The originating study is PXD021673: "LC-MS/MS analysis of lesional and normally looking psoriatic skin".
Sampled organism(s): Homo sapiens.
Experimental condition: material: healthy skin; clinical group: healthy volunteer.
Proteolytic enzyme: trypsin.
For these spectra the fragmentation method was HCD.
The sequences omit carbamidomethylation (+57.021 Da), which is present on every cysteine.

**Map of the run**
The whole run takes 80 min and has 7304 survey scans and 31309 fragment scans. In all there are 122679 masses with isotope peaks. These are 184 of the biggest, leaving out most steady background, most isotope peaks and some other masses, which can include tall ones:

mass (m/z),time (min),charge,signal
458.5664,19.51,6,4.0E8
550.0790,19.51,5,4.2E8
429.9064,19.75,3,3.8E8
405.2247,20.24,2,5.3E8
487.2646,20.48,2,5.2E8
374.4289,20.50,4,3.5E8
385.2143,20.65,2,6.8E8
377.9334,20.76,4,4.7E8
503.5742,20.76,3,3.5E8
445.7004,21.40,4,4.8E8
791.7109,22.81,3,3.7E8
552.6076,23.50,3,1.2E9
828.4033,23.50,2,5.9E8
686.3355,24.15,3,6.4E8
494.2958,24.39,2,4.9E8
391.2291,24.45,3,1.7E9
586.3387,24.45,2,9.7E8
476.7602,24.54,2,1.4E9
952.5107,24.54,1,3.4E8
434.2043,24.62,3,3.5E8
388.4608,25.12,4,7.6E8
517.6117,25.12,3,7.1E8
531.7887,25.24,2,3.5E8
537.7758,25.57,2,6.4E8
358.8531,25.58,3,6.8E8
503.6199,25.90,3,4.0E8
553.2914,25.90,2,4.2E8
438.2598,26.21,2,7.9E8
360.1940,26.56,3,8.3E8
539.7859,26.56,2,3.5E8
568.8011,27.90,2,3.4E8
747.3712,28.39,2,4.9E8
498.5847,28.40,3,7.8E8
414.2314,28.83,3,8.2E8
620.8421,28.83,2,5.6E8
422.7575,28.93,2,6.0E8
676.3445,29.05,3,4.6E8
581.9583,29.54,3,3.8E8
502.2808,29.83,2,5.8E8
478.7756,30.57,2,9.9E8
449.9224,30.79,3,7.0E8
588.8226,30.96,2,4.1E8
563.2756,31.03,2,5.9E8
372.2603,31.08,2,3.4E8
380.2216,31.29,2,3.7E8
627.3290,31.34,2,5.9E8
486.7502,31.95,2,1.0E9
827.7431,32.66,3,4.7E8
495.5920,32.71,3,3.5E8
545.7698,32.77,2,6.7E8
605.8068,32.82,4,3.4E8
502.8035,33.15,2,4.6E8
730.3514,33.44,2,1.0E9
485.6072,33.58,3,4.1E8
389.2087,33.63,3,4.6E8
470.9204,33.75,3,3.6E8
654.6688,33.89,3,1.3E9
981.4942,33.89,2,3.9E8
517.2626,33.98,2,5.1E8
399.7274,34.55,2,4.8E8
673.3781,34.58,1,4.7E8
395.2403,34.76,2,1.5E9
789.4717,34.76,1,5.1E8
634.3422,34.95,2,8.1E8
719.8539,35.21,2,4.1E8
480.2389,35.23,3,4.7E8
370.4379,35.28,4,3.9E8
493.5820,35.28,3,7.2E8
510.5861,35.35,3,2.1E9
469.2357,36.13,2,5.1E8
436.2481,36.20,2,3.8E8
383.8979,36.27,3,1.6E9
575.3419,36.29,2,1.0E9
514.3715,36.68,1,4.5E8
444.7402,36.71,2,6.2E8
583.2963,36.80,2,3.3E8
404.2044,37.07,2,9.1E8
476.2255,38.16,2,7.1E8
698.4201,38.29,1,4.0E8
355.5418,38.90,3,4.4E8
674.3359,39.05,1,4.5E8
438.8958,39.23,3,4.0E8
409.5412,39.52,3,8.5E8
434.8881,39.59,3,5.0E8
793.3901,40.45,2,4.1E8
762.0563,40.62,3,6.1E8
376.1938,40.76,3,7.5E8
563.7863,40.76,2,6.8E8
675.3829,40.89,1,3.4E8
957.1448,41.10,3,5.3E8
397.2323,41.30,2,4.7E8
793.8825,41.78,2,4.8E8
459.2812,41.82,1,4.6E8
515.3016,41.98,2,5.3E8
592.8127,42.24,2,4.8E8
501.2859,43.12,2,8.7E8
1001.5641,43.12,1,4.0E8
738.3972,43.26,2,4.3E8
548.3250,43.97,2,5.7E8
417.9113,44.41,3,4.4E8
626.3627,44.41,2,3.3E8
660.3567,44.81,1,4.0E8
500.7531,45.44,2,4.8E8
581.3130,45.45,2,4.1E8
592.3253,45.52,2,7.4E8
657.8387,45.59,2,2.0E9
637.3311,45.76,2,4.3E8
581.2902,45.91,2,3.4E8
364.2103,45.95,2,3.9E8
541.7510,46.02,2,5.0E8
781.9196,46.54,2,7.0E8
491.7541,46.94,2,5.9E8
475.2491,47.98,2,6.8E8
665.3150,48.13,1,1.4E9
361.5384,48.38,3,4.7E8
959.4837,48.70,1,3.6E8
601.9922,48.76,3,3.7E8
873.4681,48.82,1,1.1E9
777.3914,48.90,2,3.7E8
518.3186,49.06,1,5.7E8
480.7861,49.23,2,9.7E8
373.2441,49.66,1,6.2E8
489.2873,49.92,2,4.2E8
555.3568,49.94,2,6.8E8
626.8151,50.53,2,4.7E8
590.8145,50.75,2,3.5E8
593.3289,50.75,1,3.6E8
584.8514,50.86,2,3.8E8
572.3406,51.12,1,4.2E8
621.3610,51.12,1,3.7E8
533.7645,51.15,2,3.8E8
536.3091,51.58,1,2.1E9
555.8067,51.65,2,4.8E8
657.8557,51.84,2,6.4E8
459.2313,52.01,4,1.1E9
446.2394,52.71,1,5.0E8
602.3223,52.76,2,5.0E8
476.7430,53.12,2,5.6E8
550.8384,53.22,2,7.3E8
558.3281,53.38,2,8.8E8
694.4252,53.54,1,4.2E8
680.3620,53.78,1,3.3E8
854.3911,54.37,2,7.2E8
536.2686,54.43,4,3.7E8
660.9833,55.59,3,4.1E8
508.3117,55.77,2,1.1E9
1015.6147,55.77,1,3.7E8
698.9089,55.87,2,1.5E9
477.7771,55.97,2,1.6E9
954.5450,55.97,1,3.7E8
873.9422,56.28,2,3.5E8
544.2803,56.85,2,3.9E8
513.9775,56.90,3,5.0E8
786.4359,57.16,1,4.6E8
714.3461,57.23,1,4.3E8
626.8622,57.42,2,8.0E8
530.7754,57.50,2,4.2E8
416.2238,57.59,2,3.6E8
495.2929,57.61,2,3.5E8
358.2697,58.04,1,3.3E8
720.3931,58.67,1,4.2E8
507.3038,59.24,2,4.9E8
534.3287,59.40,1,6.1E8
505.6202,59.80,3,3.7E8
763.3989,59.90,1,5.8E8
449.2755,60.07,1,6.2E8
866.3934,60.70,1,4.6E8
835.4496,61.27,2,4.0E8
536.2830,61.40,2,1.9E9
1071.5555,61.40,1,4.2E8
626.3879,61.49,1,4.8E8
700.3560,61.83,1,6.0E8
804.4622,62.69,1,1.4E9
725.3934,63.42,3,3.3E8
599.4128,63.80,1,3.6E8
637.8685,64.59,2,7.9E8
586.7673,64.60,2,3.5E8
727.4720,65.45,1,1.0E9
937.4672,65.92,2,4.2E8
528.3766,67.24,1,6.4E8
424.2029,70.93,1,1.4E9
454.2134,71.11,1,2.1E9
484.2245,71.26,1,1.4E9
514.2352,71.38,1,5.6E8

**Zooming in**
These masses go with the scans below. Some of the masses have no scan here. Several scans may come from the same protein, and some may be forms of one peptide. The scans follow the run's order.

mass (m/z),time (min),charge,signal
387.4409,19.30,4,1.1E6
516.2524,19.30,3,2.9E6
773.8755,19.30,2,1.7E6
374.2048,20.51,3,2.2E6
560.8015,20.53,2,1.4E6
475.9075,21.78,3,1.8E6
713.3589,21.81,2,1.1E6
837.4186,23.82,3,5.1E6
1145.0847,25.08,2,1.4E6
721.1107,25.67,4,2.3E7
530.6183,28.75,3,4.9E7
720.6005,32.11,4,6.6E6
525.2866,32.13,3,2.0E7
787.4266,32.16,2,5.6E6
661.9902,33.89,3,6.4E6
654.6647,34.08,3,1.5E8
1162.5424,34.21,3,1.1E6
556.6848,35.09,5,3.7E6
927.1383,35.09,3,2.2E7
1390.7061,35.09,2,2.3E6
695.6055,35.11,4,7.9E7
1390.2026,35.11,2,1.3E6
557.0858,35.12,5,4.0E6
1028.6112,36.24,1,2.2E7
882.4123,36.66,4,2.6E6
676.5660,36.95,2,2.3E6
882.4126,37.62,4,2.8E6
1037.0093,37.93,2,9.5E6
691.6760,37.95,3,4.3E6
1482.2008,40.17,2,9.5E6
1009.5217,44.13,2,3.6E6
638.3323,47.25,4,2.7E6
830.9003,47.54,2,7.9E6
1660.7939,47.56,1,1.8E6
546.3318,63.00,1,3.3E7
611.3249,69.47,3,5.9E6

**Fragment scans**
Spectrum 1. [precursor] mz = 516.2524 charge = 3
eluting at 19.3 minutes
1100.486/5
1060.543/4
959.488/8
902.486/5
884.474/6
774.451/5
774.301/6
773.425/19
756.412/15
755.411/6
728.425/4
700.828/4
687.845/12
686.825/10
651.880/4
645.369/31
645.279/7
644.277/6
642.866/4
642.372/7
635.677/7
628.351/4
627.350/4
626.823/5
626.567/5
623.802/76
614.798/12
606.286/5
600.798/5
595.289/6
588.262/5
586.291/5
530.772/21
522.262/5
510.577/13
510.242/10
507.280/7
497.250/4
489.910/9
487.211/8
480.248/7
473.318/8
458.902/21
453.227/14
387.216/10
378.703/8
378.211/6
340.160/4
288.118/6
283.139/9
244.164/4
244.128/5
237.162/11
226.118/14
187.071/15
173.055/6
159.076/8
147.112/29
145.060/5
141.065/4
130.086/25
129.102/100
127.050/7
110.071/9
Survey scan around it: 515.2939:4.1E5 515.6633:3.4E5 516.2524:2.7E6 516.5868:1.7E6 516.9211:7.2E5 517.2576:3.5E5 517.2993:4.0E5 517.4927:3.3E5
Annotated peaks: 129.102 [y1-H2O], 130.086 [y1-NH3], 141.065 [TG-H2O internal], 145.060 [a2], 147.112 [y1], 159.076 [TG internal], 173.055 [b2], 187.071 [GE internal], 237.162 [y4++], 244.128 [DK internal], 283.139 [b3-H2O], 288.118 [GET internal], 340.160 [b4-H2O], 378.211 [y7-H2O++], 378.703 [y7-NH3++], 387.216 [y7++], 458.902 [y13+++], 473.318 [y4], 480.248 [y9++], 487.211 [b5], 510.242 [prec-H2O+++], 510.577 [prec-NH3+++], 522.262 [y10-NH3++], 530.772 [y10++], 586.291 [y11-H2O++], 588.262 [b6], 595.289 [y11++], 614.798 [y12-H2O++], 623.802 [y12++], 627.350 [y6-H2O], 644.277 [b13++], 645.279 [b7], 645.369 [y6], 687.845 [y13++], 700.828 [b14++], 755.411 [y7-H2O], 773.425 [y7], 959.488 [y9], 1060.543 [y10]
Candidate peptides:
* GDKGETGEQGDRGIK, probability 0.99
Protein: Collagen alpha-1(I) chain (COL1A1, P02452)

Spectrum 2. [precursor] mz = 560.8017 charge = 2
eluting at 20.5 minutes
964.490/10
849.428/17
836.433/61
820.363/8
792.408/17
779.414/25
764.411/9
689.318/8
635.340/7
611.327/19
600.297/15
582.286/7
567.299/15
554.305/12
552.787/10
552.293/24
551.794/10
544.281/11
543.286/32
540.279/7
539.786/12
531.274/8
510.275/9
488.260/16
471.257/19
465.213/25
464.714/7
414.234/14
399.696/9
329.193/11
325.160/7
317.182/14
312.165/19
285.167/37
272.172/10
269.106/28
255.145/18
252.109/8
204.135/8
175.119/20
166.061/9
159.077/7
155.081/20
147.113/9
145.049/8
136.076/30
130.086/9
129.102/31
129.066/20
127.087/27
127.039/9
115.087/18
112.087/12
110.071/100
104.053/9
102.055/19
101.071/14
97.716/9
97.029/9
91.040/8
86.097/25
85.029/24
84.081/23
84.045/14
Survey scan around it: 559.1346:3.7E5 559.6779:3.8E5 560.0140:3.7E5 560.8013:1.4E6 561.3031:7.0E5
Annotated peaks: 84.045 [immonium Q-NH3], 101.071 [a2], 112.087 [immonium R-NH3], 129.066 [b2], 175.119 [y1], 255.145 [y2-NH3], 272.172 [y2], 285.167 [b3], 312.165 [y3-NH3], 325.160 [b4-NH3], 329.193 [y3], 488.260 [y10-NH3++], 510.275 [b6], 551.794 [prec-H2O++], 552.293 [prec-NH3++], 554.305 [y5], 567.299 [b7], 611.327 [y6], 764.411 [a9], 779.414 [y8], 792.408 [b9], 836.433 [y9], 849.428 [b10]
Candidate peptides:
* GARGPAGPQGPR, probability 0.99
Protein: Collagen alpha-1(I) chain (COL1A1, P02452)

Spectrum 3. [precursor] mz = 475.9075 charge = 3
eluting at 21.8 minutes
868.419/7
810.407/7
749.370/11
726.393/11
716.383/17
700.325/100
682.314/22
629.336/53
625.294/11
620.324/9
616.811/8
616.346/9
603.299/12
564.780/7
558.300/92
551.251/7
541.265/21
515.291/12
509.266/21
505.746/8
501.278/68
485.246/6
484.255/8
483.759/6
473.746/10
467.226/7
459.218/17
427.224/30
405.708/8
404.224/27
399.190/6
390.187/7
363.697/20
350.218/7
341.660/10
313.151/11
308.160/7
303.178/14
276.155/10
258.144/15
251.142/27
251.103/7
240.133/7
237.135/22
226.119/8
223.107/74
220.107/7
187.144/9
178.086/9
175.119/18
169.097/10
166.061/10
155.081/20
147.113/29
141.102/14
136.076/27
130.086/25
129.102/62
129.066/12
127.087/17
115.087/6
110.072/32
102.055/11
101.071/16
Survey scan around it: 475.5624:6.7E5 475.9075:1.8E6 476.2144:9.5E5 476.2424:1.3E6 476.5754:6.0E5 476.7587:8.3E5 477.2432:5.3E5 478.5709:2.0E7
Annotated peaks: 101.071 [AG-CO internal], 102.055 [immonium E], 127.087 [GP-CO internal], 129.066 [AG internal], 155.081 [GP internal], 169.097 [b2-NH3], 175.119 [y1], 226.119 [GPA internal], 251.142 [y5++], 303.178 [y3], 313.151 [b7-H2O++], 341.660 [b8-H2O++], 363.697 [y8++], 390.187 [b9-H2O++], 399.190 [b9++], 404.224 [y4], 459.218 [b5], 467.226 [PSGPAG internal], 484.255 [y11++], 501.278 [y5], 558.300 [y6], 625.294 [b7-H2O], 629.336 [y7], 682.314 [b8-H2O], 700.325 [b8], 726.393 [y8], 868.419 [b10]
Candidate peptides:
* KGESGPSGPAGPTGAR, probability 0.99
Protein: Collagen alpha-1(I) chain (COL1A1, P02452)

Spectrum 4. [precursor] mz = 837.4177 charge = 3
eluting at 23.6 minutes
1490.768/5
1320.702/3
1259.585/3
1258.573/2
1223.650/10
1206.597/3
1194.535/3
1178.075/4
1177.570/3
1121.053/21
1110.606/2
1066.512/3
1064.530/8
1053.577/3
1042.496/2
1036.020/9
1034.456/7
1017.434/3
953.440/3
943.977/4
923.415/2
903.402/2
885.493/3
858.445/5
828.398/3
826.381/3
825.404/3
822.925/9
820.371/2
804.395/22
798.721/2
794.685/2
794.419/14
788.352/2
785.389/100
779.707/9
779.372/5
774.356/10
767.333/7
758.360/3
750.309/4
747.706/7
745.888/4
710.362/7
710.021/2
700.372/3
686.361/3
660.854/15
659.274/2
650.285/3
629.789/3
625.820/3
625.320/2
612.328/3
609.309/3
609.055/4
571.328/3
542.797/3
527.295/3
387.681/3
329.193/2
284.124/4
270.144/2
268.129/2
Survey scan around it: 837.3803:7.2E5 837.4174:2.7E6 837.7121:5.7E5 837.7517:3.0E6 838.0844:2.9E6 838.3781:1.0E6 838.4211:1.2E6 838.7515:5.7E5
Annotated peaks: 268.129 [P(ox)GP internal], 270.144 [b3], 284.124 [GP(ox)P(ox) internal], 329.193 [y3], 527.295 [y11++], 571.328 [y6], 612.328 [y13++], 660.854 [y14++], 700.372 [y7], 745.888 [y16++], 747.706 [y25+++], 785.389 [y26+++], 794.419 [y17++], 804.395 [y27+++], 822.925 [y18++], 858.445 [y19++], 885.493 [y9], 923.415 [b11], 943.977 [y21++], 1036.020 [y23++], 1053.577 [y11], 1064.530 [y24++], 1110.606 [y12], 1121.053 [y25++], 1177.570 [y26++], 1178.075 [y26++ M+1], 1223.650 [y13], 1320.702 [y14], 1490.768 [y16]
Candidate peptides:
* VGP(ox)P(ox)GPSGNAGPP(ox)GPP(ox)GPAGKEGGKGPR, probability 0.75
Protein: Collagen alpha-1(I) chain (COL1A1, P02452), if the peptide is right

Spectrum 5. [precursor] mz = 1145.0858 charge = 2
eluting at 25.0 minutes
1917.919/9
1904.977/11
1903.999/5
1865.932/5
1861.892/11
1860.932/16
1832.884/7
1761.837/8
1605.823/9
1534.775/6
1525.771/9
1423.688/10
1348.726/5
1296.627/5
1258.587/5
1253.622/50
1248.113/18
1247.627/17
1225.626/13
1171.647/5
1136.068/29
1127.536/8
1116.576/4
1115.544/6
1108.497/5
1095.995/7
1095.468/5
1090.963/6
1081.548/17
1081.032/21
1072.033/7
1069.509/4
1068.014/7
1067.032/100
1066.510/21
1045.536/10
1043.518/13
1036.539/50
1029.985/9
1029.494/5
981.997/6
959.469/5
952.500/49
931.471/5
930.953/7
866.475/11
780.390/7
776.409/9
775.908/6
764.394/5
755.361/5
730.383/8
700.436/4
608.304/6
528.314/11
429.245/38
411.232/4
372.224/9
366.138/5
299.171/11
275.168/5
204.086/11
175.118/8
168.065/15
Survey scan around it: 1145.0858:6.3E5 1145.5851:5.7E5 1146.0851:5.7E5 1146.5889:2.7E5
Annotated peaks: 275.168 [y3], 299.171 [P(ox)GK internal], 372.224 [y4], 429.245 [y5], 528.314 [y6], 730.383 [y16-H2O++], 755.361 [b9], 866.475 [y10], 930.953 [b21++], 952.500 [y21++], 959.469 [b22++], 1036.539 [y12], 1043.518 [b24++], 1045.536 [y23++], 1072.033 [b25++], 1081.032 [y24++], 1116.576 [y25++], 1136.068 [prec-H2O++], 1225.626 [a14], 1253.622 [b14], 1348.726 [y15], 1423.688 [b16], 1534.775 [y17], 1605.823 [y18], 1761.837 [b20], 1860.932 [b21], 1903.999 [y21], 1917.919 [b22]
Candidate peptides:
* GAAGEP(ox)GKAGERGVP(ox)GPP(ox)GAVGPAGK, probability 0.70
Protein: Collagen alpha-1(I) chain (COL1A1, P02452), if the peptide is right

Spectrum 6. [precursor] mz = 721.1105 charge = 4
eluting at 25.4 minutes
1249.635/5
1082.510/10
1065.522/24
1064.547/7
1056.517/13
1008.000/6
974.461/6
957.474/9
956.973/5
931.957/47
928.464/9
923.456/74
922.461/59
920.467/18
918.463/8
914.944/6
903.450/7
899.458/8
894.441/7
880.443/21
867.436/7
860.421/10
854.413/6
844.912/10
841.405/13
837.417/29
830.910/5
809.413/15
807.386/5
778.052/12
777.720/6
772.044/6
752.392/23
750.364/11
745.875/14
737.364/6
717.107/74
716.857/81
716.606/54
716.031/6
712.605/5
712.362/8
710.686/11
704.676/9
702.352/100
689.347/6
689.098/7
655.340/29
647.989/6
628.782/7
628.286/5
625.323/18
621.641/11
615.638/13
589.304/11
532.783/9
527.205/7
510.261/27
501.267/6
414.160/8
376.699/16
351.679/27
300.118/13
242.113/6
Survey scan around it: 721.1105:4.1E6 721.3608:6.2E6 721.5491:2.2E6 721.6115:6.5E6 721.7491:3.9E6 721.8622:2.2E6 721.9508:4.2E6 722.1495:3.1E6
Annotated peaks: nothing assigned
Candidate peptides: no confident match

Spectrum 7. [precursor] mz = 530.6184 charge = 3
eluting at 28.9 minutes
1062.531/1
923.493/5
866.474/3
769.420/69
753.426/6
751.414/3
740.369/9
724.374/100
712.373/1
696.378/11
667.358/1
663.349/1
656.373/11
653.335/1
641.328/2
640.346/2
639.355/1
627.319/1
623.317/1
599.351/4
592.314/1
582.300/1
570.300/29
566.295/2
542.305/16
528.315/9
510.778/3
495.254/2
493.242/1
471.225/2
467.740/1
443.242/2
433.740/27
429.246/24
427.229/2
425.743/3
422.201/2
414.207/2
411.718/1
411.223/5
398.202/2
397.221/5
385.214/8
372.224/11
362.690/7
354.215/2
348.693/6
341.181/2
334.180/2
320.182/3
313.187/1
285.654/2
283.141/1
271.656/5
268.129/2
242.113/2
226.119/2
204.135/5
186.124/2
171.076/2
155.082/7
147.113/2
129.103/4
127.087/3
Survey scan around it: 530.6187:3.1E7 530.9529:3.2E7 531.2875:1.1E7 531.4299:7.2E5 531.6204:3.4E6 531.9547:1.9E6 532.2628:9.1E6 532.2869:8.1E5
Annotated peaks: nothing assigned
Candidate peptides: no confident match

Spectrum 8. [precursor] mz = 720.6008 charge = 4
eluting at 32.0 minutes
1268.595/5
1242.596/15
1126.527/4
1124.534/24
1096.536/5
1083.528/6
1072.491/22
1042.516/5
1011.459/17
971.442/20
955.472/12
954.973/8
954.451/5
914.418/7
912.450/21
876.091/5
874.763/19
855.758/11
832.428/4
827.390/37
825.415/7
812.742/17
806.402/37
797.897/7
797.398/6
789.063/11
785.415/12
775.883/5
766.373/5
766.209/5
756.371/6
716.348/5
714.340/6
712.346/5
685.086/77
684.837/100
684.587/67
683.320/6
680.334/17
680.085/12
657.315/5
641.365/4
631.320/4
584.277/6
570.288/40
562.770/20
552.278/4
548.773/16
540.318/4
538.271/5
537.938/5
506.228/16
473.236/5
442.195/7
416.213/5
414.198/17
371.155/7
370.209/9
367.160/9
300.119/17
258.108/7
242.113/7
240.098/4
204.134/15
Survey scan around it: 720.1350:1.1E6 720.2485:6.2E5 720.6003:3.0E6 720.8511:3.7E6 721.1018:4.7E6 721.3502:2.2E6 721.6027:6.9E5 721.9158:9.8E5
Annotated peaks: nothing assigned
Candidate peptides: unknown

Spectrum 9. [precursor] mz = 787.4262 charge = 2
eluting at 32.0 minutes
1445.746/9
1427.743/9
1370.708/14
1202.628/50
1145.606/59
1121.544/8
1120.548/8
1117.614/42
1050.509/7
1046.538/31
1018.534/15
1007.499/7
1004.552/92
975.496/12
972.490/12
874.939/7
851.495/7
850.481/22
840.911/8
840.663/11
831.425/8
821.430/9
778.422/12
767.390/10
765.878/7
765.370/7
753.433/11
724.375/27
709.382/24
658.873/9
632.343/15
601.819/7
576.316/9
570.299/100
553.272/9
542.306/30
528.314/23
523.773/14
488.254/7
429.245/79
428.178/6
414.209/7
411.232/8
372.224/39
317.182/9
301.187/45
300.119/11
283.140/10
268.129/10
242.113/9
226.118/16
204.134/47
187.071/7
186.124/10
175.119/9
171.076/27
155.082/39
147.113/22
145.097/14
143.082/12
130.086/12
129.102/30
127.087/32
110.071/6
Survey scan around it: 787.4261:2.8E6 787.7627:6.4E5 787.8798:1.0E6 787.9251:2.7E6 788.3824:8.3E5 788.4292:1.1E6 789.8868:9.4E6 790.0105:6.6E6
Annotated peaks: 127.087 [PG-CO internal], 129.102 [y1-H2O], 130.086 [y1-NH3], 147.113 [y1], 155.082 [PG internal], 186.124 [y2-H2O], 187.071 [GE internal], 204.134 [y2], 226.118 [PGA internal], 283.140 [GPAG internal], 372.224 [y4], 414.209 [b4], 429.245 [y5], 488.254 [b11++], 523.773 [b12++], 528.314 [y6], 542.306 [a6], 553.272 [b6-NH3], 570.299 [b6], 601.819 [b14++], 658.873 [y15++], 724.375 [b8], 753.433 [y9], 778.422 [prec-H2O++], 821.430 [b9], 850.481 [y10], 975.496 [b11], 1004.552 [y12], 1046.538 [b12], 1117.614 [a13], 1145.606 [b13], 1202.628 [b14], 1370.708 [b16], 1427.743 [b17]
Candidate peptides:
* AGERGVPGPPGAVGPAGK, probability 0.99
Protein: Collagen alpha-1(I) chain (COL1A1, P02452)

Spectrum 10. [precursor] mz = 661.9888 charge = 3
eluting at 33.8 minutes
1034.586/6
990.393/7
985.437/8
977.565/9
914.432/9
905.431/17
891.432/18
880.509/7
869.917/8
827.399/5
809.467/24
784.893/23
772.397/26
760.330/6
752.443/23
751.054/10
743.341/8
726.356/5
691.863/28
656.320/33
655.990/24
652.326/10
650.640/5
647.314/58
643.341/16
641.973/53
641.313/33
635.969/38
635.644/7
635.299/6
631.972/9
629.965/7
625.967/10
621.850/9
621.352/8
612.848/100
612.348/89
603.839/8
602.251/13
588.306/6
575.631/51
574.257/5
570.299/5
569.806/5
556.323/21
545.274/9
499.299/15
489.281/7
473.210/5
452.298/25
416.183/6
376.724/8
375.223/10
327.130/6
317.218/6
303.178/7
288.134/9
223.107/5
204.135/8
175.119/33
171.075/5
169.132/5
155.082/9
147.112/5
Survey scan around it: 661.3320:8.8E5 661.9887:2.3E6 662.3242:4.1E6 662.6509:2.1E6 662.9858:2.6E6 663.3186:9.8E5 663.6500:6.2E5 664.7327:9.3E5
Annotated peaks: nothing assigned
Candidate peptides: no reliable match

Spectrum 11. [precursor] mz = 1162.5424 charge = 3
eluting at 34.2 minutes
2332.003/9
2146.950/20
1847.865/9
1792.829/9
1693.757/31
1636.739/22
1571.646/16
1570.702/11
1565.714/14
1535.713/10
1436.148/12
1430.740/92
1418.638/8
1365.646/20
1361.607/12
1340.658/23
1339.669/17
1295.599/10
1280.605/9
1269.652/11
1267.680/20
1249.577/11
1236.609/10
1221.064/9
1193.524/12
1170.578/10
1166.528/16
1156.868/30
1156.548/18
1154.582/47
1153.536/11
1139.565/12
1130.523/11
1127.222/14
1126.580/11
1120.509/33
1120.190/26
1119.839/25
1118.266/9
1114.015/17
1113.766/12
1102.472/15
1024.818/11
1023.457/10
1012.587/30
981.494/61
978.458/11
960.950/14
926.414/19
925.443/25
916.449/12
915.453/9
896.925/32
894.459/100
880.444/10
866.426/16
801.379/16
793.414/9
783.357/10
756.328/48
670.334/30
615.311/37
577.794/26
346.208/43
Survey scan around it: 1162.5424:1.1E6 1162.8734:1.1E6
Annotated peaks: 346.208 [y4], 577.794 [y13++], 615.311 [y7], 670.334 [y15++], 756.328 [b8], 783.357 [b17++], 801.379 [y9], 896.925 [y20++], 916.449 [y21-H2O++], 925.443 [y21++], 926.414 [b10], 960.950 [y22++], 1023.457 [b11], 1102.472 [b25++], 1154.582 [y13], 1156.548 [prec-H2O+++], 1156.868 [prec-NH3+++], 1166.528 [b26++], 1193.524 [b13], 1280.605 [y29++], 1339.669 [y15], 1361.607 [b15], 1365.646 [y31++], 1418.638 [b16], 1436.148 [b32++], 1565.714 [b17], 1570.702 [b35++], 1636.739 [b18], 1693.757 [b19], 1792.829 [y20], 2146.950 [b24], 2332.003 [b26]
Candidate peptides:
* GAP(ox)GDRGEP(ox)GPP(ox)GPAGFAGPP(ox)GADGQPGAKGEPGDAGAK, probability 0.35
Protein: Collagen alpha-1(I) chain (COL1A1, P02452), if the peptide is right

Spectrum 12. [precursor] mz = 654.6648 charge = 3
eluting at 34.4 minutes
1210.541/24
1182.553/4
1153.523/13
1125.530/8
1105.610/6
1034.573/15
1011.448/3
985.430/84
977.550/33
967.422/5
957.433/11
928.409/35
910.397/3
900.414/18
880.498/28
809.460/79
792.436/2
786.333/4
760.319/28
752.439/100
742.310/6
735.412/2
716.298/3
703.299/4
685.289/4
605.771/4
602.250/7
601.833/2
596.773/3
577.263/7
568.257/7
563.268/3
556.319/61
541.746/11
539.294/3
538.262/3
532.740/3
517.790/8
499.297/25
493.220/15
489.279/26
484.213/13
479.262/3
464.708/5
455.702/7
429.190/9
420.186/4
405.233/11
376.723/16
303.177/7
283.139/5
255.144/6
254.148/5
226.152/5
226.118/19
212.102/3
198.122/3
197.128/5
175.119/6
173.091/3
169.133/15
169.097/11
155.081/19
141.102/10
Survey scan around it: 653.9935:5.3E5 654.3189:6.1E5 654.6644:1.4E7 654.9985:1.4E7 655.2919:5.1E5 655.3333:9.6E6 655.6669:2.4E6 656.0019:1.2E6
Annotated peaks: 141.102 [PA-CO internal], 155.081 [GP internal], 169.097 [PA internal], 169.133 [PV-CO internal], 175.119 [y1], 197.128 [PV internal], 226.118 [GPA internal], 254.148 [GPV internal], 283.139 [GPAG internal], 303.177 [y3], 376.723 [y8++], 405.233 [y9++], 420.186 [b9-H2O++], 429.190 [b9++], 455.702 [b10-H2O++], 464.708 [b10++], 479.262 [PAGPVG internal], 484.213 [b11-H2O++], 489.279 [y11++], 493.220 [b11++], 499.297 [y5], 517.790 [y12++], 532.740 [b12-H2O++], 539.294 [y6-NH3], 541.746 [b12++], 556.319 [y6], 568.257 [b13-H2O++], 577.263 [b13++], 596.773 [b14-H2O++], 601.833 [y14++], 602.250 [b6], 605.771 [b14++], 685.289 [b7-H2O], 703.299 [b7], 735.412 [y8-NH3], 742.310 [b8-H2O], 752.439 [y8], 760.319 [b8], 792.436 [y9-NH3], 809.460 [y9], 880.498 [y10], 900.414 [a10], 910.397 [b10-H2O], 928.409 [b10], 957.433 [a11], 967.422 [b11-H2O], 977.550 [y11], 985.430 [b11], 1034.573 [y12], 1105.610 [y13], 1125.530 [a13], 1153.523 [b13], 1182.553 [a14], 1210.541 [b14]
Candidate peptides:
* SGDRGETGPAGPAGPVGPVGAR, probability 0.99
Protein: Collagen alpha-1(I) chain (COL1A1, P02452)

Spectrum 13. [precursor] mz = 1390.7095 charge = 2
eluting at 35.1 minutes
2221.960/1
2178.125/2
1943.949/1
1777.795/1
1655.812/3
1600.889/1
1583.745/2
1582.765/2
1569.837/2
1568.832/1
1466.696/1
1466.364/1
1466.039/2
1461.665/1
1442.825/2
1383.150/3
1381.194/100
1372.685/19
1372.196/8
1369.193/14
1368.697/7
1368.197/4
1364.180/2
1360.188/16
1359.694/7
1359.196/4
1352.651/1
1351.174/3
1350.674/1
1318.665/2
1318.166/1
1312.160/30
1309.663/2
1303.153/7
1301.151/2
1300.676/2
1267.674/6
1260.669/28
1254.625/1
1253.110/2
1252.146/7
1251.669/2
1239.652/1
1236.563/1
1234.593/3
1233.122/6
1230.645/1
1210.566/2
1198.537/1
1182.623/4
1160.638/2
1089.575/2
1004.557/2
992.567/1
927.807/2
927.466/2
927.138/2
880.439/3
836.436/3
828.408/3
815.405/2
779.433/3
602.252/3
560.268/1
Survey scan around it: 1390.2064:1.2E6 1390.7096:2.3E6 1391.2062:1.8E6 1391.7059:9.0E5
Annotated peaks: 602.252 [b6], 836.436 [y9], 1089.575 [y25++], 1182.623 [y27++], 1210.566 [b14], 1251.669 [y28-H2O++], 1252.146 [y28-NH3++], 1254.625 [b29++], 1260.669 [y28++], 1303.153 [b30++], 1309.663 [y29-NH3++], 1318.166 [y29++], 1318.665 [y29++ M+1], 1381.194 [prec-H2O++], 1569.837 [y17], 1943.949 [b22], 2178.125 [y25]
Candidate peptides:
* SGDRGETGPAGPAGPVGPVGARGPAGPQGPR picked at isotope +1, probability 0.80
Protein: Collagen alpha-1(I) chain (COL1A1, P02452), if the peptide is right

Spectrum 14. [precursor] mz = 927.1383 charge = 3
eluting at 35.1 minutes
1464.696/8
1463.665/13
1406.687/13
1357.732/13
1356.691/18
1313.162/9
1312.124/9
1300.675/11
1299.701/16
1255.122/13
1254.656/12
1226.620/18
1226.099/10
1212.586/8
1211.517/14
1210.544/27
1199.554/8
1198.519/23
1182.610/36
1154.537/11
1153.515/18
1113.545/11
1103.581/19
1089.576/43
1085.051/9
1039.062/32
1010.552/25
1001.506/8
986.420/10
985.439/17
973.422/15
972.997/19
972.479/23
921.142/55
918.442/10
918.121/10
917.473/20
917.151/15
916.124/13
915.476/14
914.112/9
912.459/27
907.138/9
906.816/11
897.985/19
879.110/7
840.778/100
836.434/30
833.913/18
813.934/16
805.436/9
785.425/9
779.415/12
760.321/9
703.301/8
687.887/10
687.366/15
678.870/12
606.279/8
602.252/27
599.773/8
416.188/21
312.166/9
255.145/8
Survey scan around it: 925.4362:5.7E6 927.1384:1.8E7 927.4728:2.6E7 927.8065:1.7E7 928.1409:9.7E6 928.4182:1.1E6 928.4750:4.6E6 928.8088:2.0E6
Relative to scan 12, the neutral mass is about 817.42 Da heavier. Recurring here: scan 12's b6, b7, b8, b11, b13 and b14. Moved by the same mass, divided by the ion's charge: that scan's y8++ to 785.425 (y17++ here), y9++ to 813.934 (y18++ here), y11++ to 897.985 (y20++ here), y14++ to 1010.552 (y23++ here).
Annotated peaks: 255.145 [y2-NH3], 312.166 [y3-NH3], 416.188 [b4], 602.252 [b6], 678.870 [y15-NH3++], 687.366 [y15++], 703.301 [b7], 760.321 [b8], 779.415 [y8], 785.425 [y17++], 805.436 [y18-NH3++], 813.934 [y18++], 836.434 [y9], 840.778 [y28+++], 897.985 [y20++], 921.142 [prec-H2O+++], 972.479 [b22++], 985.439 [b11], 1010.552 [y23++], 1039.062 [y24++], 1085.051 [b25++], 1089.576 [y25++], 1103.581 [y12-NH3], 1113.545 [b26++], 1153.515 [b13], 1182.610 [y27++], 1210.544 [b14], 1226.099 [b28++], 1299.701 [y14-NH3], 1356.691 [y15-NH3], 1406.687 [b16], 1463.665 [b17]
Candidate peptides:
* SGDRGETGPAGPAGPVGPVGARGPAGPQGPR, probability 0.90
Protein: Collagen alpha-1(I) chain (COL1A1, P02452)

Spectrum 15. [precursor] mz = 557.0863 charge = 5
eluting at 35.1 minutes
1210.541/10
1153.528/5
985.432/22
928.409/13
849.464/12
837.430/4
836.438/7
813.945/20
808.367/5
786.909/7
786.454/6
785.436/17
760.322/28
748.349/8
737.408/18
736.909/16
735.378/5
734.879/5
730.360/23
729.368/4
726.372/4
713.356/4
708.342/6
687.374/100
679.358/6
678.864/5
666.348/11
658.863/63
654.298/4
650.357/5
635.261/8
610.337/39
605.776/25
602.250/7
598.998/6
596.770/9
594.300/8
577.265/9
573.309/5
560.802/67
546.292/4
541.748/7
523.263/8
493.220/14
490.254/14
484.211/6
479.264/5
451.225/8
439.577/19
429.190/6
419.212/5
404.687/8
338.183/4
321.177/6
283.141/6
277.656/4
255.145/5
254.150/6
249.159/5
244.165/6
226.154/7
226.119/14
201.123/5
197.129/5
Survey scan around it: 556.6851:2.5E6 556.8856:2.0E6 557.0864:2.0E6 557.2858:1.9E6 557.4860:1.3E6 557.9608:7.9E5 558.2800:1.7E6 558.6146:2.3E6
Annotated peaks: 197.129 [PV internal], 226.119 [PQ internal], 254.150 [GPV internal], 255.145 [y2-NH3], 277.656 [y5++], 283.141 [GPQ internal], 429.190 [b9++], 439.577 [y14+++], 479.264 [PAGPVG internal], 484.211 [b11-H2O++], 493.220 [b11++], 541.748 [b12++], 560.802 [y12++], 577.265 [b13++], 594.300 [y6-NH3], 596.770 [b14-H2O++], 598.998 [y20+++], 602.250 [b6], 605.776 [b14++], 610.337 [y13++], 654.298 [b15++], 658.863 [y14++], 678.864 [y15-NH3++], 687.374 [y15++], 736.909 [y16++], 737.408 [y16++ M+1], 760.322 [b8], 785.436 [y17++], 813.945 [y18++], 836.438 [y9], 849.464 [y19++], 928.409 [b10], 985.432 [b11], 1153.528 [b13], 1210.541 [b14]
Candidate peptides:
* SGDRGETGPAGPAGPVGPVGARGPAGPQGPR picked at isotope +2, probability 0.99
Protein: Collagen alpha-1(I) chain (COL1A1, P02452)

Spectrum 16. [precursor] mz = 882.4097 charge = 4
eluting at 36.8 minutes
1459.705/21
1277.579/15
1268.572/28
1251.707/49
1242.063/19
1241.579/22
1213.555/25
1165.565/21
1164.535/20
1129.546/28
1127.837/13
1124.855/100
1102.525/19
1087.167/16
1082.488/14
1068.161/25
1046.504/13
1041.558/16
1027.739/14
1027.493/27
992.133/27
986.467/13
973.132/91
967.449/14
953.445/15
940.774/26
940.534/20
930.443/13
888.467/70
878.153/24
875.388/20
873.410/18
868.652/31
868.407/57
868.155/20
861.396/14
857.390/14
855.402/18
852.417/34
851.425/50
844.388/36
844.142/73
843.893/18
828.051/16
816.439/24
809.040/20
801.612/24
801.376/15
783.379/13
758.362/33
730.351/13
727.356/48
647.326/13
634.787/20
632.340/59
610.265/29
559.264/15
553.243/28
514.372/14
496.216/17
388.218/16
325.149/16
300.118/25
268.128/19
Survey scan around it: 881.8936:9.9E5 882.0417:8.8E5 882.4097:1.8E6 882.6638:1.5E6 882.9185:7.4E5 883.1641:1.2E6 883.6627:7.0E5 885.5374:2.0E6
Annotated peaks: 268.128 [b3], 300.118 [P(ox)GE internal], 325.149 [b4], 388.218 [y4], 553.243 [b6], 559.264 [y12++], 610.265 [b7], 809.040 [y26+++], 828.051 [y27+++], 861.396 [b10], 868.155 [y38++++], 868.407 [y38++++ M+1], 868.652 [y38++++ M+2], 878.153 [prec-NH3++++], 940.774 [y31+++], 973.132 [y32+++], 992.133 [y33+++], 1027.493 [b12-H2O], 1068.161 [y35+++], 1087.167 [y36+++], 1102.525 [b13], 1164.535 [y25++], 1241.579 [y27++], 1268.572 [b29-H2O++], 1277.579 [b29++]
Candidate peptides:
* GP(ox)PGPMGPPGLAGPP(ox)GESGREGAPGAEGSP(ox)GRDGSP(ox)GAK, probability 0.30
* GP(ox)PGPMGPPGLAGPP(ox)GESGREGAP(ox)GAEGSPGRDGSP(ox)GAK, probability 0.05
Protein: Collagen alpha-1(I) chain (COL1A1, P02452), if the peptide is right

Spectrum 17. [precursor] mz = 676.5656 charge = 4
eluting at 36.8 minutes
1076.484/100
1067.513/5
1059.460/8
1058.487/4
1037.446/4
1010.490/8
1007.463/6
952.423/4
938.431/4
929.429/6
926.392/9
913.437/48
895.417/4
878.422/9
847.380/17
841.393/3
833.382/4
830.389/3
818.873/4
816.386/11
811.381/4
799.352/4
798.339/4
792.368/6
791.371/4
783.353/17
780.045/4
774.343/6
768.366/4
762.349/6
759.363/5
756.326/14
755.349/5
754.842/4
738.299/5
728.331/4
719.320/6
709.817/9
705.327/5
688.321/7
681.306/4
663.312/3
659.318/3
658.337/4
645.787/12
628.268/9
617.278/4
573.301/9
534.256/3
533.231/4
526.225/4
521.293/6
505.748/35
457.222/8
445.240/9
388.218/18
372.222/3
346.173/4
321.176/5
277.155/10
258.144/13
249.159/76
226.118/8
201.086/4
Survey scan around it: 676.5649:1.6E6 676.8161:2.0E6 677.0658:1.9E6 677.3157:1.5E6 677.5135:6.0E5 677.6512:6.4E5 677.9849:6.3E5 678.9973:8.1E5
Annotated peaks: 226.118 [GPA internal], 258.144 [y3-NH3], 388.218 [y4], 457.222 [y10++], 505.748 [y11++], 526.225 [PGADGQ internal], 534.256 [y12++], 573.301 [y6], 628.268 [P(ox)GDRGE internal], 645.787 [b14++], 663.312 [y15-NH3++], 681.306 [b15++], 688.321 [y7], 709.817 [b16++], 728.331 [a8], 756.326 [b8], 759.363 [y8], 774.343 [b17-H2O++], 783.353 [b17++], 799.352 [y9-NH3], 816.386 [y9], 818.873 [b18++], 847.380 [b19++], 913.437 [y10], 926.392 [b10], 1010.490 [y11], 1058.487 [y24-H2O++], 1067.513 [y12]
Candidate peptides:
* GAP(ox)GDRGEP(ox)GPP(ox)GPAGFAGPPGADGQP(ox)GAK, probability 0.55
* GAP(ox)GDRGEP(ox)GPPGP(ox)AGFAGPPGADGQP(ox)GAK, probability 0.10
Protein: Collagen alpha-1(I) chain (COL1A1, P02452), if the peptide is right

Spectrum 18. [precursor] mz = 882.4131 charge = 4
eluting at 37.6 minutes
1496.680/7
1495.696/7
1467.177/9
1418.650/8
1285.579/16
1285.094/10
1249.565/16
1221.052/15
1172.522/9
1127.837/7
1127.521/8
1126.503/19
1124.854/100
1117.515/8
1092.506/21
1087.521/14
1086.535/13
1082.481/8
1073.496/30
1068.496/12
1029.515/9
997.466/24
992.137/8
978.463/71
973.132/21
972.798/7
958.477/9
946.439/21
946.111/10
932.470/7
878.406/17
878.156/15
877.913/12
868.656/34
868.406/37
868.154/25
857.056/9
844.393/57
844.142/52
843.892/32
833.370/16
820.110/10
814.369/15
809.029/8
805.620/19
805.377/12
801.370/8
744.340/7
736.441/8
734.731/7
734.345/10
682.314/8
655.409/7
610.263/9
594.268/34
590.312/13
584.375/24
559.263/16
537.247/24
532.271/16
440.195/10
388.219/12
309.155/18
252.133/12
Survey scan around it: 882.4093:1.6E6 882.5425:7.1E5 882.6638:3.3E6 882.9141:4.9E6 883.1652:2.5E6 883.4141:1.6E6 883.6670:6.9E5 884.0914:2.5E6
Annotated peaks: 252.133 [b3], 309.155 [b4], 388.219 [y4], 440.195 [PGPMG internal], 532.271 [y6], 537.247 [b6], 559.263 [y12++], 594.268 [b7], 682.314 [y22+++], 744.340 [y16++], 814.369 [y26+++], 833.370 [y27+++], 843.892 [y37++++], 844.142 [y37++++ M+1], 844.393 [y37++++ M+2], 857.056 [y28+++], 868.154 [y38++++], 868.406 [y38++++ M+1], 868.656 [y38++++ M+2], 877.913 [prec-H2O++++], 878.156 [prec-NH3++++], 878.406 [prec-NH3++++ M+1], 946.111 [y31+++], 946.439 [y31+++ M+1], 958.477 [b11], 978.463 [y32+++], 997.466 [y33+++], 1029.515 [b12], 1068.496 [b24-NH3++], 1073.496 [y35+++], 1086.535 [b13], 1092.506 [y36+++], 1117.515 [y12], 1124.854 [y37+++], 1127.521 [b38+++], 1172.522 [y25++], 1221.052 [y26++], 1249.565 [y27++], 1285.094 [y28++], 1418.650 [y31++], 1467.177 [y32++], 1495.696 [y33++]
Candidate peptides:
* GPPGPMGPPGLAGPP(ox)GESGREGAP(ox)GAEGSP(ox)GRDGSP(ox)GAK, probability 0.35
Protein: Collagen alpha-1(I) chain (COL1A1, P02452), if the peptide is right

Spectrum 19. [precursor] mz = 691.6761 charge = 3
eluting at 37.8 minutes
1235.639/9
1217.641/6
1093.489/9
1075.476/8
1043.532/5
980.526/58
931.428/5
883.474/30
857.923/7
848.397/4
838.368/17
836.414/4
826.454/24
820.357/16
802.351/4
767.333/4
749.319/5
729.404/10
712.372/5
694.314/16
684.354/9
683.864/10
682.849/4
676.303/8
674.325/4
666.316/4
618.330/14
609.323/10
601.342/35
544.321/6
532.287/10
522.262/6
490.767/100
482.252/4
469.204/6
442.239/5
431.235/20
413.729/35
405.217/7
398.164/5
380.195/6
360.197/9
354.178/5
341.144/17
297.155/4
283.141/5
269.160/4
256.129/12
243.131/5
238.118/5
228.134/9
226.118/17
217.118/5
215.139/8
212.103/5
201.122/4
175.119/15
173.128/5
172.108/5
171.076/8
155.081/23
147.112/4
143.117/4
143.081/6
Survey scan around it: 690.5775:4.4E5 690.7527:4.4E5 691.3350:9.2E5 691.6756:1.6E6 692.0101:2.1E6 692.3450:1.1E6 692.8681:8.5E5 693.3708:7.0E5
Annotated peaks: 155.081 [PG internal], 175.119 [y1], 226.118 [PQ internal], 238.118 [PGT-H2O internal], 256.129 [PGT internal], 283.141 [GPQ internal], 297.155 [PAGA internal], 341.144 [PGAD internal], 360.197 [y3], 380.195 [PGPQ internal], 398.164 [PGADG internal], 405.217 [y8-NH3++], 413.729 [y8++], 431.235 [y4], 442.239 [y9++], 482.252 [y10-NH3++], 490.767 [y10++], 532.287 [y11-H2O++], 544.321 [y5], 601.342 [y6], 609.323 [y13-H2O++], 618.330 [y13++], 712.372 [y7-NH3], 729.404 [y7], 749.319 [b10-H2O], 767.333 [b10], 820.357 [b11-H2O], 826.454 [y8], 838.368 [b11], 883.474 [y9], 980.526 [y10], 1075.476 [b14-H2O], 1093.489 [b14], 1217.641 [y13-H2O], 1235.639 [y13]
Candidate peptides:
* GSPGADGPAGAPGTPGPQGIAGQR, probability 0.90
Protein: Collagen alpha-1(I) chain (COL1A1, P02452)

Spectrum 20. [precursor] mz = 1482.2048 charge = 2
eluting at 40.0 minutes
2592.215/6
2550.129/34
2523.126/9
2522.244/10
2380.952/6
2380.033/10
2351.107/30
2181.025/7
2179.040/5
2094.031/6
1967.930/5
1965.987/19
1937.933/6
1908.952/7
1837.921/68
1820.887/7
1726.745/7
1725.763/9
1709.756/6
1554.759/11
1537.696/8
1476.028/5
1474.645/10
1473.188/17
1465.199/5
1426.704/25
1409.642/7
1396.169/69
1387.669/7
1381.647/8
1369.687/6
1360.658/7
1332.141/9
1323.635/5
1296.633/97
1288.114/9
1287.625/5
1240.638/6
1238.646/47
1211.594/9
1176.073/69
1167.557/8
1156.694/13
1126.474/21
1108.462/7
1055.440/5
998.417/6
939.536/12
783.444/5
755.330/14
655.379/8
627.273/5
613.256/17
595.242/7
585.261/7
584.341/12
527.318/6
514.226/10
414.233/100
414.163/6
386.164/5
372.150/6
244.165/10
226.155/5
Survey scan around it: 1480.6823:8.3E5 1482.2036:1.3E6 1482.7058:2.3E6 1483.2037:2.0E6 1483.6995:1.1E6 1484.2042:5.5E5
Annotated peaks: 226.155 [y2-H2O], 244.165 [y2], 372.150 [b5], 386.164 [P(ox)GSQ internal], 414.233 [y4], 514.226 [P(ox)GSQGA internal], 527.318 [y5], 584.341 [y6], 585.261 [a8], 595.242 [b8-H2O], 613.256 [b8], 655.379 [y7], 783.444 [y9], 939.536 [y10], 998.417 [b12], 1055.440 [b13], 1108.462 [b14-H2O], 1126.474 [b14], 1167.557 [y25-NH3++], 1176.073 [y25++], 1211.594 [y26++], 1238.646 [y13], 1287.625 [y28-H2O++], 1288.114 [y28-NH3++], 1296.633 [y28++], 1323.635 [y29-NH3++], 1332.141 [y29++], 1360.658 [y30++], 1369.687 [y14], 1387.669 [y31-NH3++], 1396.169 [y31++], 1409.642 [b17], 1426.704 [y15], 1473.188 [prec-H2O++], 1537.696 [b18], 1554.759 [y16], 1725.763 [b20], 1820.887 [y19-NH3], 1837.921 [y19], 1908.952 [y20], 1965.987 [y21], 2094.031 [y22], 2351.107 [y25], 2380.033 [b27], 2550.129 [b29], 2592.215 [y28]
Candidate peptides:
* GDAGAP(ox)GAP(ox)GSQGAP(ox)GLQGMP(ox)GERGAAGLP(ox)GPK, probability 0.75
Protein: Collagen alpha-1(I) chain (COL1A1, P02452), if the peptide is right

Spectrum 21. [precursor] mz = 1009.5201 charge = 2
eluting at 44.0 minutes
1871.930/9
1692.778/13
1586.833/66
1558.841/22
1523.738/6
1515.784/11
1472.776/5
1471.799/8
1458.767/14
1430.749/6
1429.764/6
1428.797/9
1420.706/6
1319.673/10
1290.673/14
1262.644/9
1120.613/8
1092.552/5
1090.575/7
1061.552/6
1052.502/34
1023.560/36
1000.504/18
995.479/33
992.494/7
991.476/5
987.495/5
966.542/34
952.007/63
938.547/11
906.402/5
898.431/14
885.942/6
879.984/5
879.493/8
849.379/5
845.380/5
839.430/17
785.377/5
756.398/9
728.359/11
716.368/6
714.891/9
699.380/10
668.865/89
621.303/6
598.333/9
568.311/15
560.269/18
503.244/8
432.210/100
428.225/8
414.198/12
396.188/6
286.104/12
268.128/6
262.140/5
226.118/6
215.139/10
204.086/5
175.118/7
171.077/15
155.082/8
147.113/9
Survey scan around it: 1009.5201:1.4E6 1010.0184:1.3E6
Annotated peaks: 147.113 [y1], 155.082 [GP internal], 171.077 [P(ox)G internal], 215.139 [LT internal], 226.118 [GPA internal], 262.140 [y2], 268.128 [GPP(ox) internal], 286.104 [P(ox)GD internal], 396.188 [P(ox)GPAG internal], 414.198 [y4-H2O], 428.225 [b4], 432.210 [y4], 503.244 [y5], 560.269 [y6], 598.333 [b6], 699.380 [b7], 728.359 [y8], 756.398 [b8], 785.377 [y9], 898.431 [y10], 938.547 [a10], 952.007 [y21++], 966.542 [b10], 995.479 [y11], 1000.504 [prec-H2O++], 1023.560 [b11], 1052.502 [y12], 1120.613 [b12], 1262.644 [y14], 1290.673 [b14], 1319.673 [y15], 1420.706 [y16], 1458.767 [b16], 1515.784 [b17], 1558.841 [a18], 1586.833 [b18], 1871.930 [b21]
Candidate peptides:
* DGVRGLTGPIGPP(ox)GPAGAP(ox)GDK, probability 0.75
Protein: Collagen alpha-1(I) chain (COL1A1, P02452), if the peptide is right

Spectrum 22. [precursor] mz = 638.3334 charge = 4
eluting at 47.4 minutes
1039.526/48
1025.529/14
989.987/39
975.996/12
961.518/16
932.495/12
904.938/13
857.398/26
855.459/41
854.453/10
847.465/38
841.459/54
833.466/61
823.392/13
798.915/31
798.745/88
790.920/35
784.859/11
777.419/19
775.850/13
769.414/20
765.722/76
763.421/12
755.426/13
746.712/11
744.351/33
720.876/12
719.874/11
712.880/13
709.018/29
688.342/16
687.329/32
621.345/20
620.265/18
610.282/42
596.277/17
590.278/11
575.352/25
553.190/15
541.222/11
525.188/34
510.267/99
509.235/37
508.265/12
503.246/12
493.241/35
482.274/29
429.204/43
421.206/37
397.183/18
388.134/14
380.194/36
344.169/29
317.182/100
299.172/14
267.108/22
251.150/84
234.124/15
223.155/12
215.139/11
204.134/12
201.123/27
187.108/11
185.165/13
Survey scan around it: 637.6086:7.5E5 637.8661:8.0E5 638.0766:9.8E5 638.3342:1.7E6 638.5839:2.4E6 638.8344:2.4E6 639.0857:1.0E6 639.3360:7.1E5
Annotated peaks: 187.108 [y2-NH3], 204.134 [y2], 299.172 [y3-H2O], 317.182 [y3], 344.169 [y7++], 429.204 [y9++], 503.246 [y5], 541.222 [P(ox)GPSGE internal], 590.278 [y6], 687.329 [y7], 709.018 [y21+++], 744.351 [y8], 746.712 [y22+++], 765.722 [y23+++], 790.920 [b16++], 798.745 [y24+++], 847.465 [b17++], 857.398 [y9], 932.495 [b19++]
Candidate peptides:
* GVVGLP(ox)GQRGERGFPGLP(ox)GPSGEP(ox)GK, probability 0.15
* GVVGLPGQRGERGFP(ox)GLP(ox)GPSGEP(ox)GK, probability 0.15
Protein: Collagen alpha-1(I) chain (COL1A1, P02452), if the peptide is right

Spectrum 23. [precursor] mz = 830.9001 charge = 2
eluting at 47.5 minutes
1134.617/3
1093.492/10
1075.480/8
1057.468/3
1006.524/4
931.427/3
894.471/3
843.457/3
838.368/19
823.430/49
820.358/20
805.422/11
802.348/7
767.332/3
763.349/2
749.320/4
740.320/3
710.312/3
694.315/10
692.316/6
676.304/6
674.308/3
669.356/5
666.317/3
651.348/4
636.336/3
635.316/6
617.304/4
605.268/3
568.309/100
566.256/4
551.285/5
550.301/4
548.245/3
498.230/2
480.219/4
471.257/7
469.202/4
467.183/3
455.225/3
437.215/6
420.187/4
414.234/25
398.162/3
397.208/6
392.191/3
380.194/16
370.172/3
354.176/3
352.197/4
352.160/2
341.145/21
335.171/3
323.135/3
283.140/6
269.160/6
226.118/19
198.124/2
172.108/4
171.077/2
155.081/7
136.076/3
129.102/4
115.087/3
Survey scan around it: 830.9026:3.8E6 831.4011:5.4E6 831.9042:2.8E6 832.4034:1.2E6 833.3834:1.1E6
Relative to scan 19, this peptide measures about 412.22 Da lighter. Recurring here: that scan's b10, b11 and b14. Shifted by that mass: scan 19's y8 to 414.234 (y4 here), y9 to 471.257 (y5 here), y10 to 568.309 (y6 here), y13 to 823.430 (y9 here).
Annotated peaks: 155.081 [PG internal], 198.124 [PQ-CO internal], 226.118 [PQ internal], 283.140 [GPQ internal], 341.145 [PGAD internal], 352.160 [b5-H2O], 370.172 [b5], 380.194 [PGPQ internal], 397.208 [y4-NH3], 414.234 [y4], 437.215 [PGPQG internal], 471.257 [y5], 551.285 [y6-NH3], 568.309 [y6], 651.348 [y7-H2O], 669.356 [y7], 710.312 [b9], 749.320 [b10-H2O], 767.332 [b10], 805.422 [y9-H2O], 820.358 [b11-H2O], 823.430 [y9], 838.368 [b11], 894.471 [y10], 1075.480 [b14-H2O], 1093.492 [b14]
Candidate peptides:
* GSPGADGPAGAPGTPGPQGI, probability 0.90
Protein: Collagen alpha-1(I) chain (COL1A1, P02452)

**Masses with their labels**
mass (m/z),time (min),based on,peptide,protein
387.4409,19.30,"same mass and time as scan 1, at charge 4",GDKGETGEQGDRGIK,COL1A1
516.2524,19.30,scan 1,GDKGETGEQGDRGIK,COL1A1
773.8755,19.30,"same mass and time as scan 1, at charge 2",GDKGETGEQGDRGIK,COL1A1
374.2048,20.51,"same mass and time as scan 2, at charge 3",GARGPAGPQGPR,COL1A1
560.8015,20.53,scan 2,GARGPAGPQGPR,COL1A1
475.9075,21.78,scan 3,KGESGPSGPAGPTGAR,COL1A1
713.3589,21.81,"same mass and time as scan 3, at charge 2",KGESGPSGPAGPTGAR,COL1A1
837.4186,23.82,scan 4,VGP(ox)P(ox)GPSGNAGPP(ox)GPP(ox)GPAGKEGGKGPR (uncertain),"COL1A1, if the peptide is right"
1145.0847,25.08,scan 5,GAAGEP(ox)GKAGERGVP(ox)GPP(ox)GAVGPAGK (uncertain),"COL1A1, if the peptide is right"
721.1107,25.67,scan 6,no label,-
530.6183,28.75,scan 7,no label,-
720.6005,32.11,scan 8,no label,-
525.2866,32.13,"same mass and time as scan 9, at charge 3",AGERGVPGPPGAVGPAGK,COL1A1
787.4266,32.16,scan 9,AGERGVPGPPGAVGPAGK,COL1A1
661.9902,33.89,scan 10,no label,-
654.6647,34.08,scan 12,SGDRGETGPAGPAGPVGPVGAR,COL1A1
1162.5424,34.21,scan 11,GAP(ox)GDRGEP(ox)GPP(ox)GPAGFAGPP(ox)GADGQPGAKGEPGDAGAK (only a guess),"COL1A1, if the peptide is right"
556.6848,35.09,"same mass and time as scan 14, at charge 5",SGDRGETGPAGPAGPVGPVGARGPAGPQGPR,COL1A1
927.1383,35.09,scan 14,SGDRGETGPAGPAGPVGPVGARGPAGPQGPR,COL1A1
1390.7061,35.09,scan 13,SGDRGETGPAGPAGPVGPVGARGPAGPQGPR picked at isotope +1 (uncertain),"COL1A1, if the peptide is right"
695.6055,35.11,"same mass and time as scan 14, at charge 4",SGDRGETGPAGPAGPVGPVGARGPAGPQGPR,COL1A1
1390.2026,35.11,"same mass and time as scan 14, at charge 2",SGDRGETGPAGPAGPVGPVGARGPAGPQGPR,COL1A1
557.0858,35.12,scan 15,SGDRGETGPAGPAGPVGPVGARGPAGPQGPR picked at isotope +2,COL1A1
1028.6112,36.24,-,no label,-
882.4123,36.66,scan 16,GP(ox)PGPMGPPGLAGPP(ox)GESGREGAPGAEGSP(ox)GRDGSP(ox)GAK (only a guess),"COL1A1, if the peptide is right"
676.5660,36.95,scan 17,GAP(ox)GDRGEP(ox)GPP(ox)GPAGFAGPPGADGQP(ox)GAK (uncertain),"COL1A1, if the peptide is right"
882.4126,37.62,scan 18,GPPGPMGPPGLAGPP(ox)GESGREGAP(ox)GAEGSP(ox)GRDGSP(ox)GAK (only a guess),"COL1A1, if the peptide is right"
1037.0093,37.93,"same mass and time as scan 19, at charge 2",GSPGADGPAGAPGTPGPQGIAGQR,COL1A1
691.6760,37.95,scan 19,GSPGADGPAGAPGTPGPQGIAGQR,COL1A1
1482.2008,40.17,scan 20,GDAGAP(ox)GAP(ox)GSQGAP(ox)GLQGMP(ox)GERGAAGLP(ox)GPK (uncertain),"COL1A1, if the peptide is right"
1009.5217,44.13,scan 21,DGVRGLTGPIGPP(ox)GPAGAP(ox)GDK (uncertain),"COL1A1, if the peptide is right"
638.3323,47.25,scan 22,GVVGLP(ox)GQRGERGFPGLP(ox)GPSGEP(ox)GK (only a guess),"COL1A1, if the peptide is right"
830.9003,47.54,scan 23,GSPGADGPAGAPGTPGPQGI,COL1A1
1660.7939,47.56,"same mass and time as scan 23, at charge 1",GSPGADGPAGAPGTPGPQGI,COL1A1
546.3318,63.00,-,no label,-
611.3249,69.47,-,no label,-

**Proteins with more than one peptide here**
- Scans 1, 2, 3, 9, 12, 14, 15, 19 and 23: 8 peptides of Collagen alpha-1(I) chain (COL1A1, P02452). These scans cover residues 595-612, 781-796, 935-958 and 1063-1108 of its 1464 residues. Scans 4, 5, 11, 13, 16, 17, 18, 20, 21 and 22 may belong here too.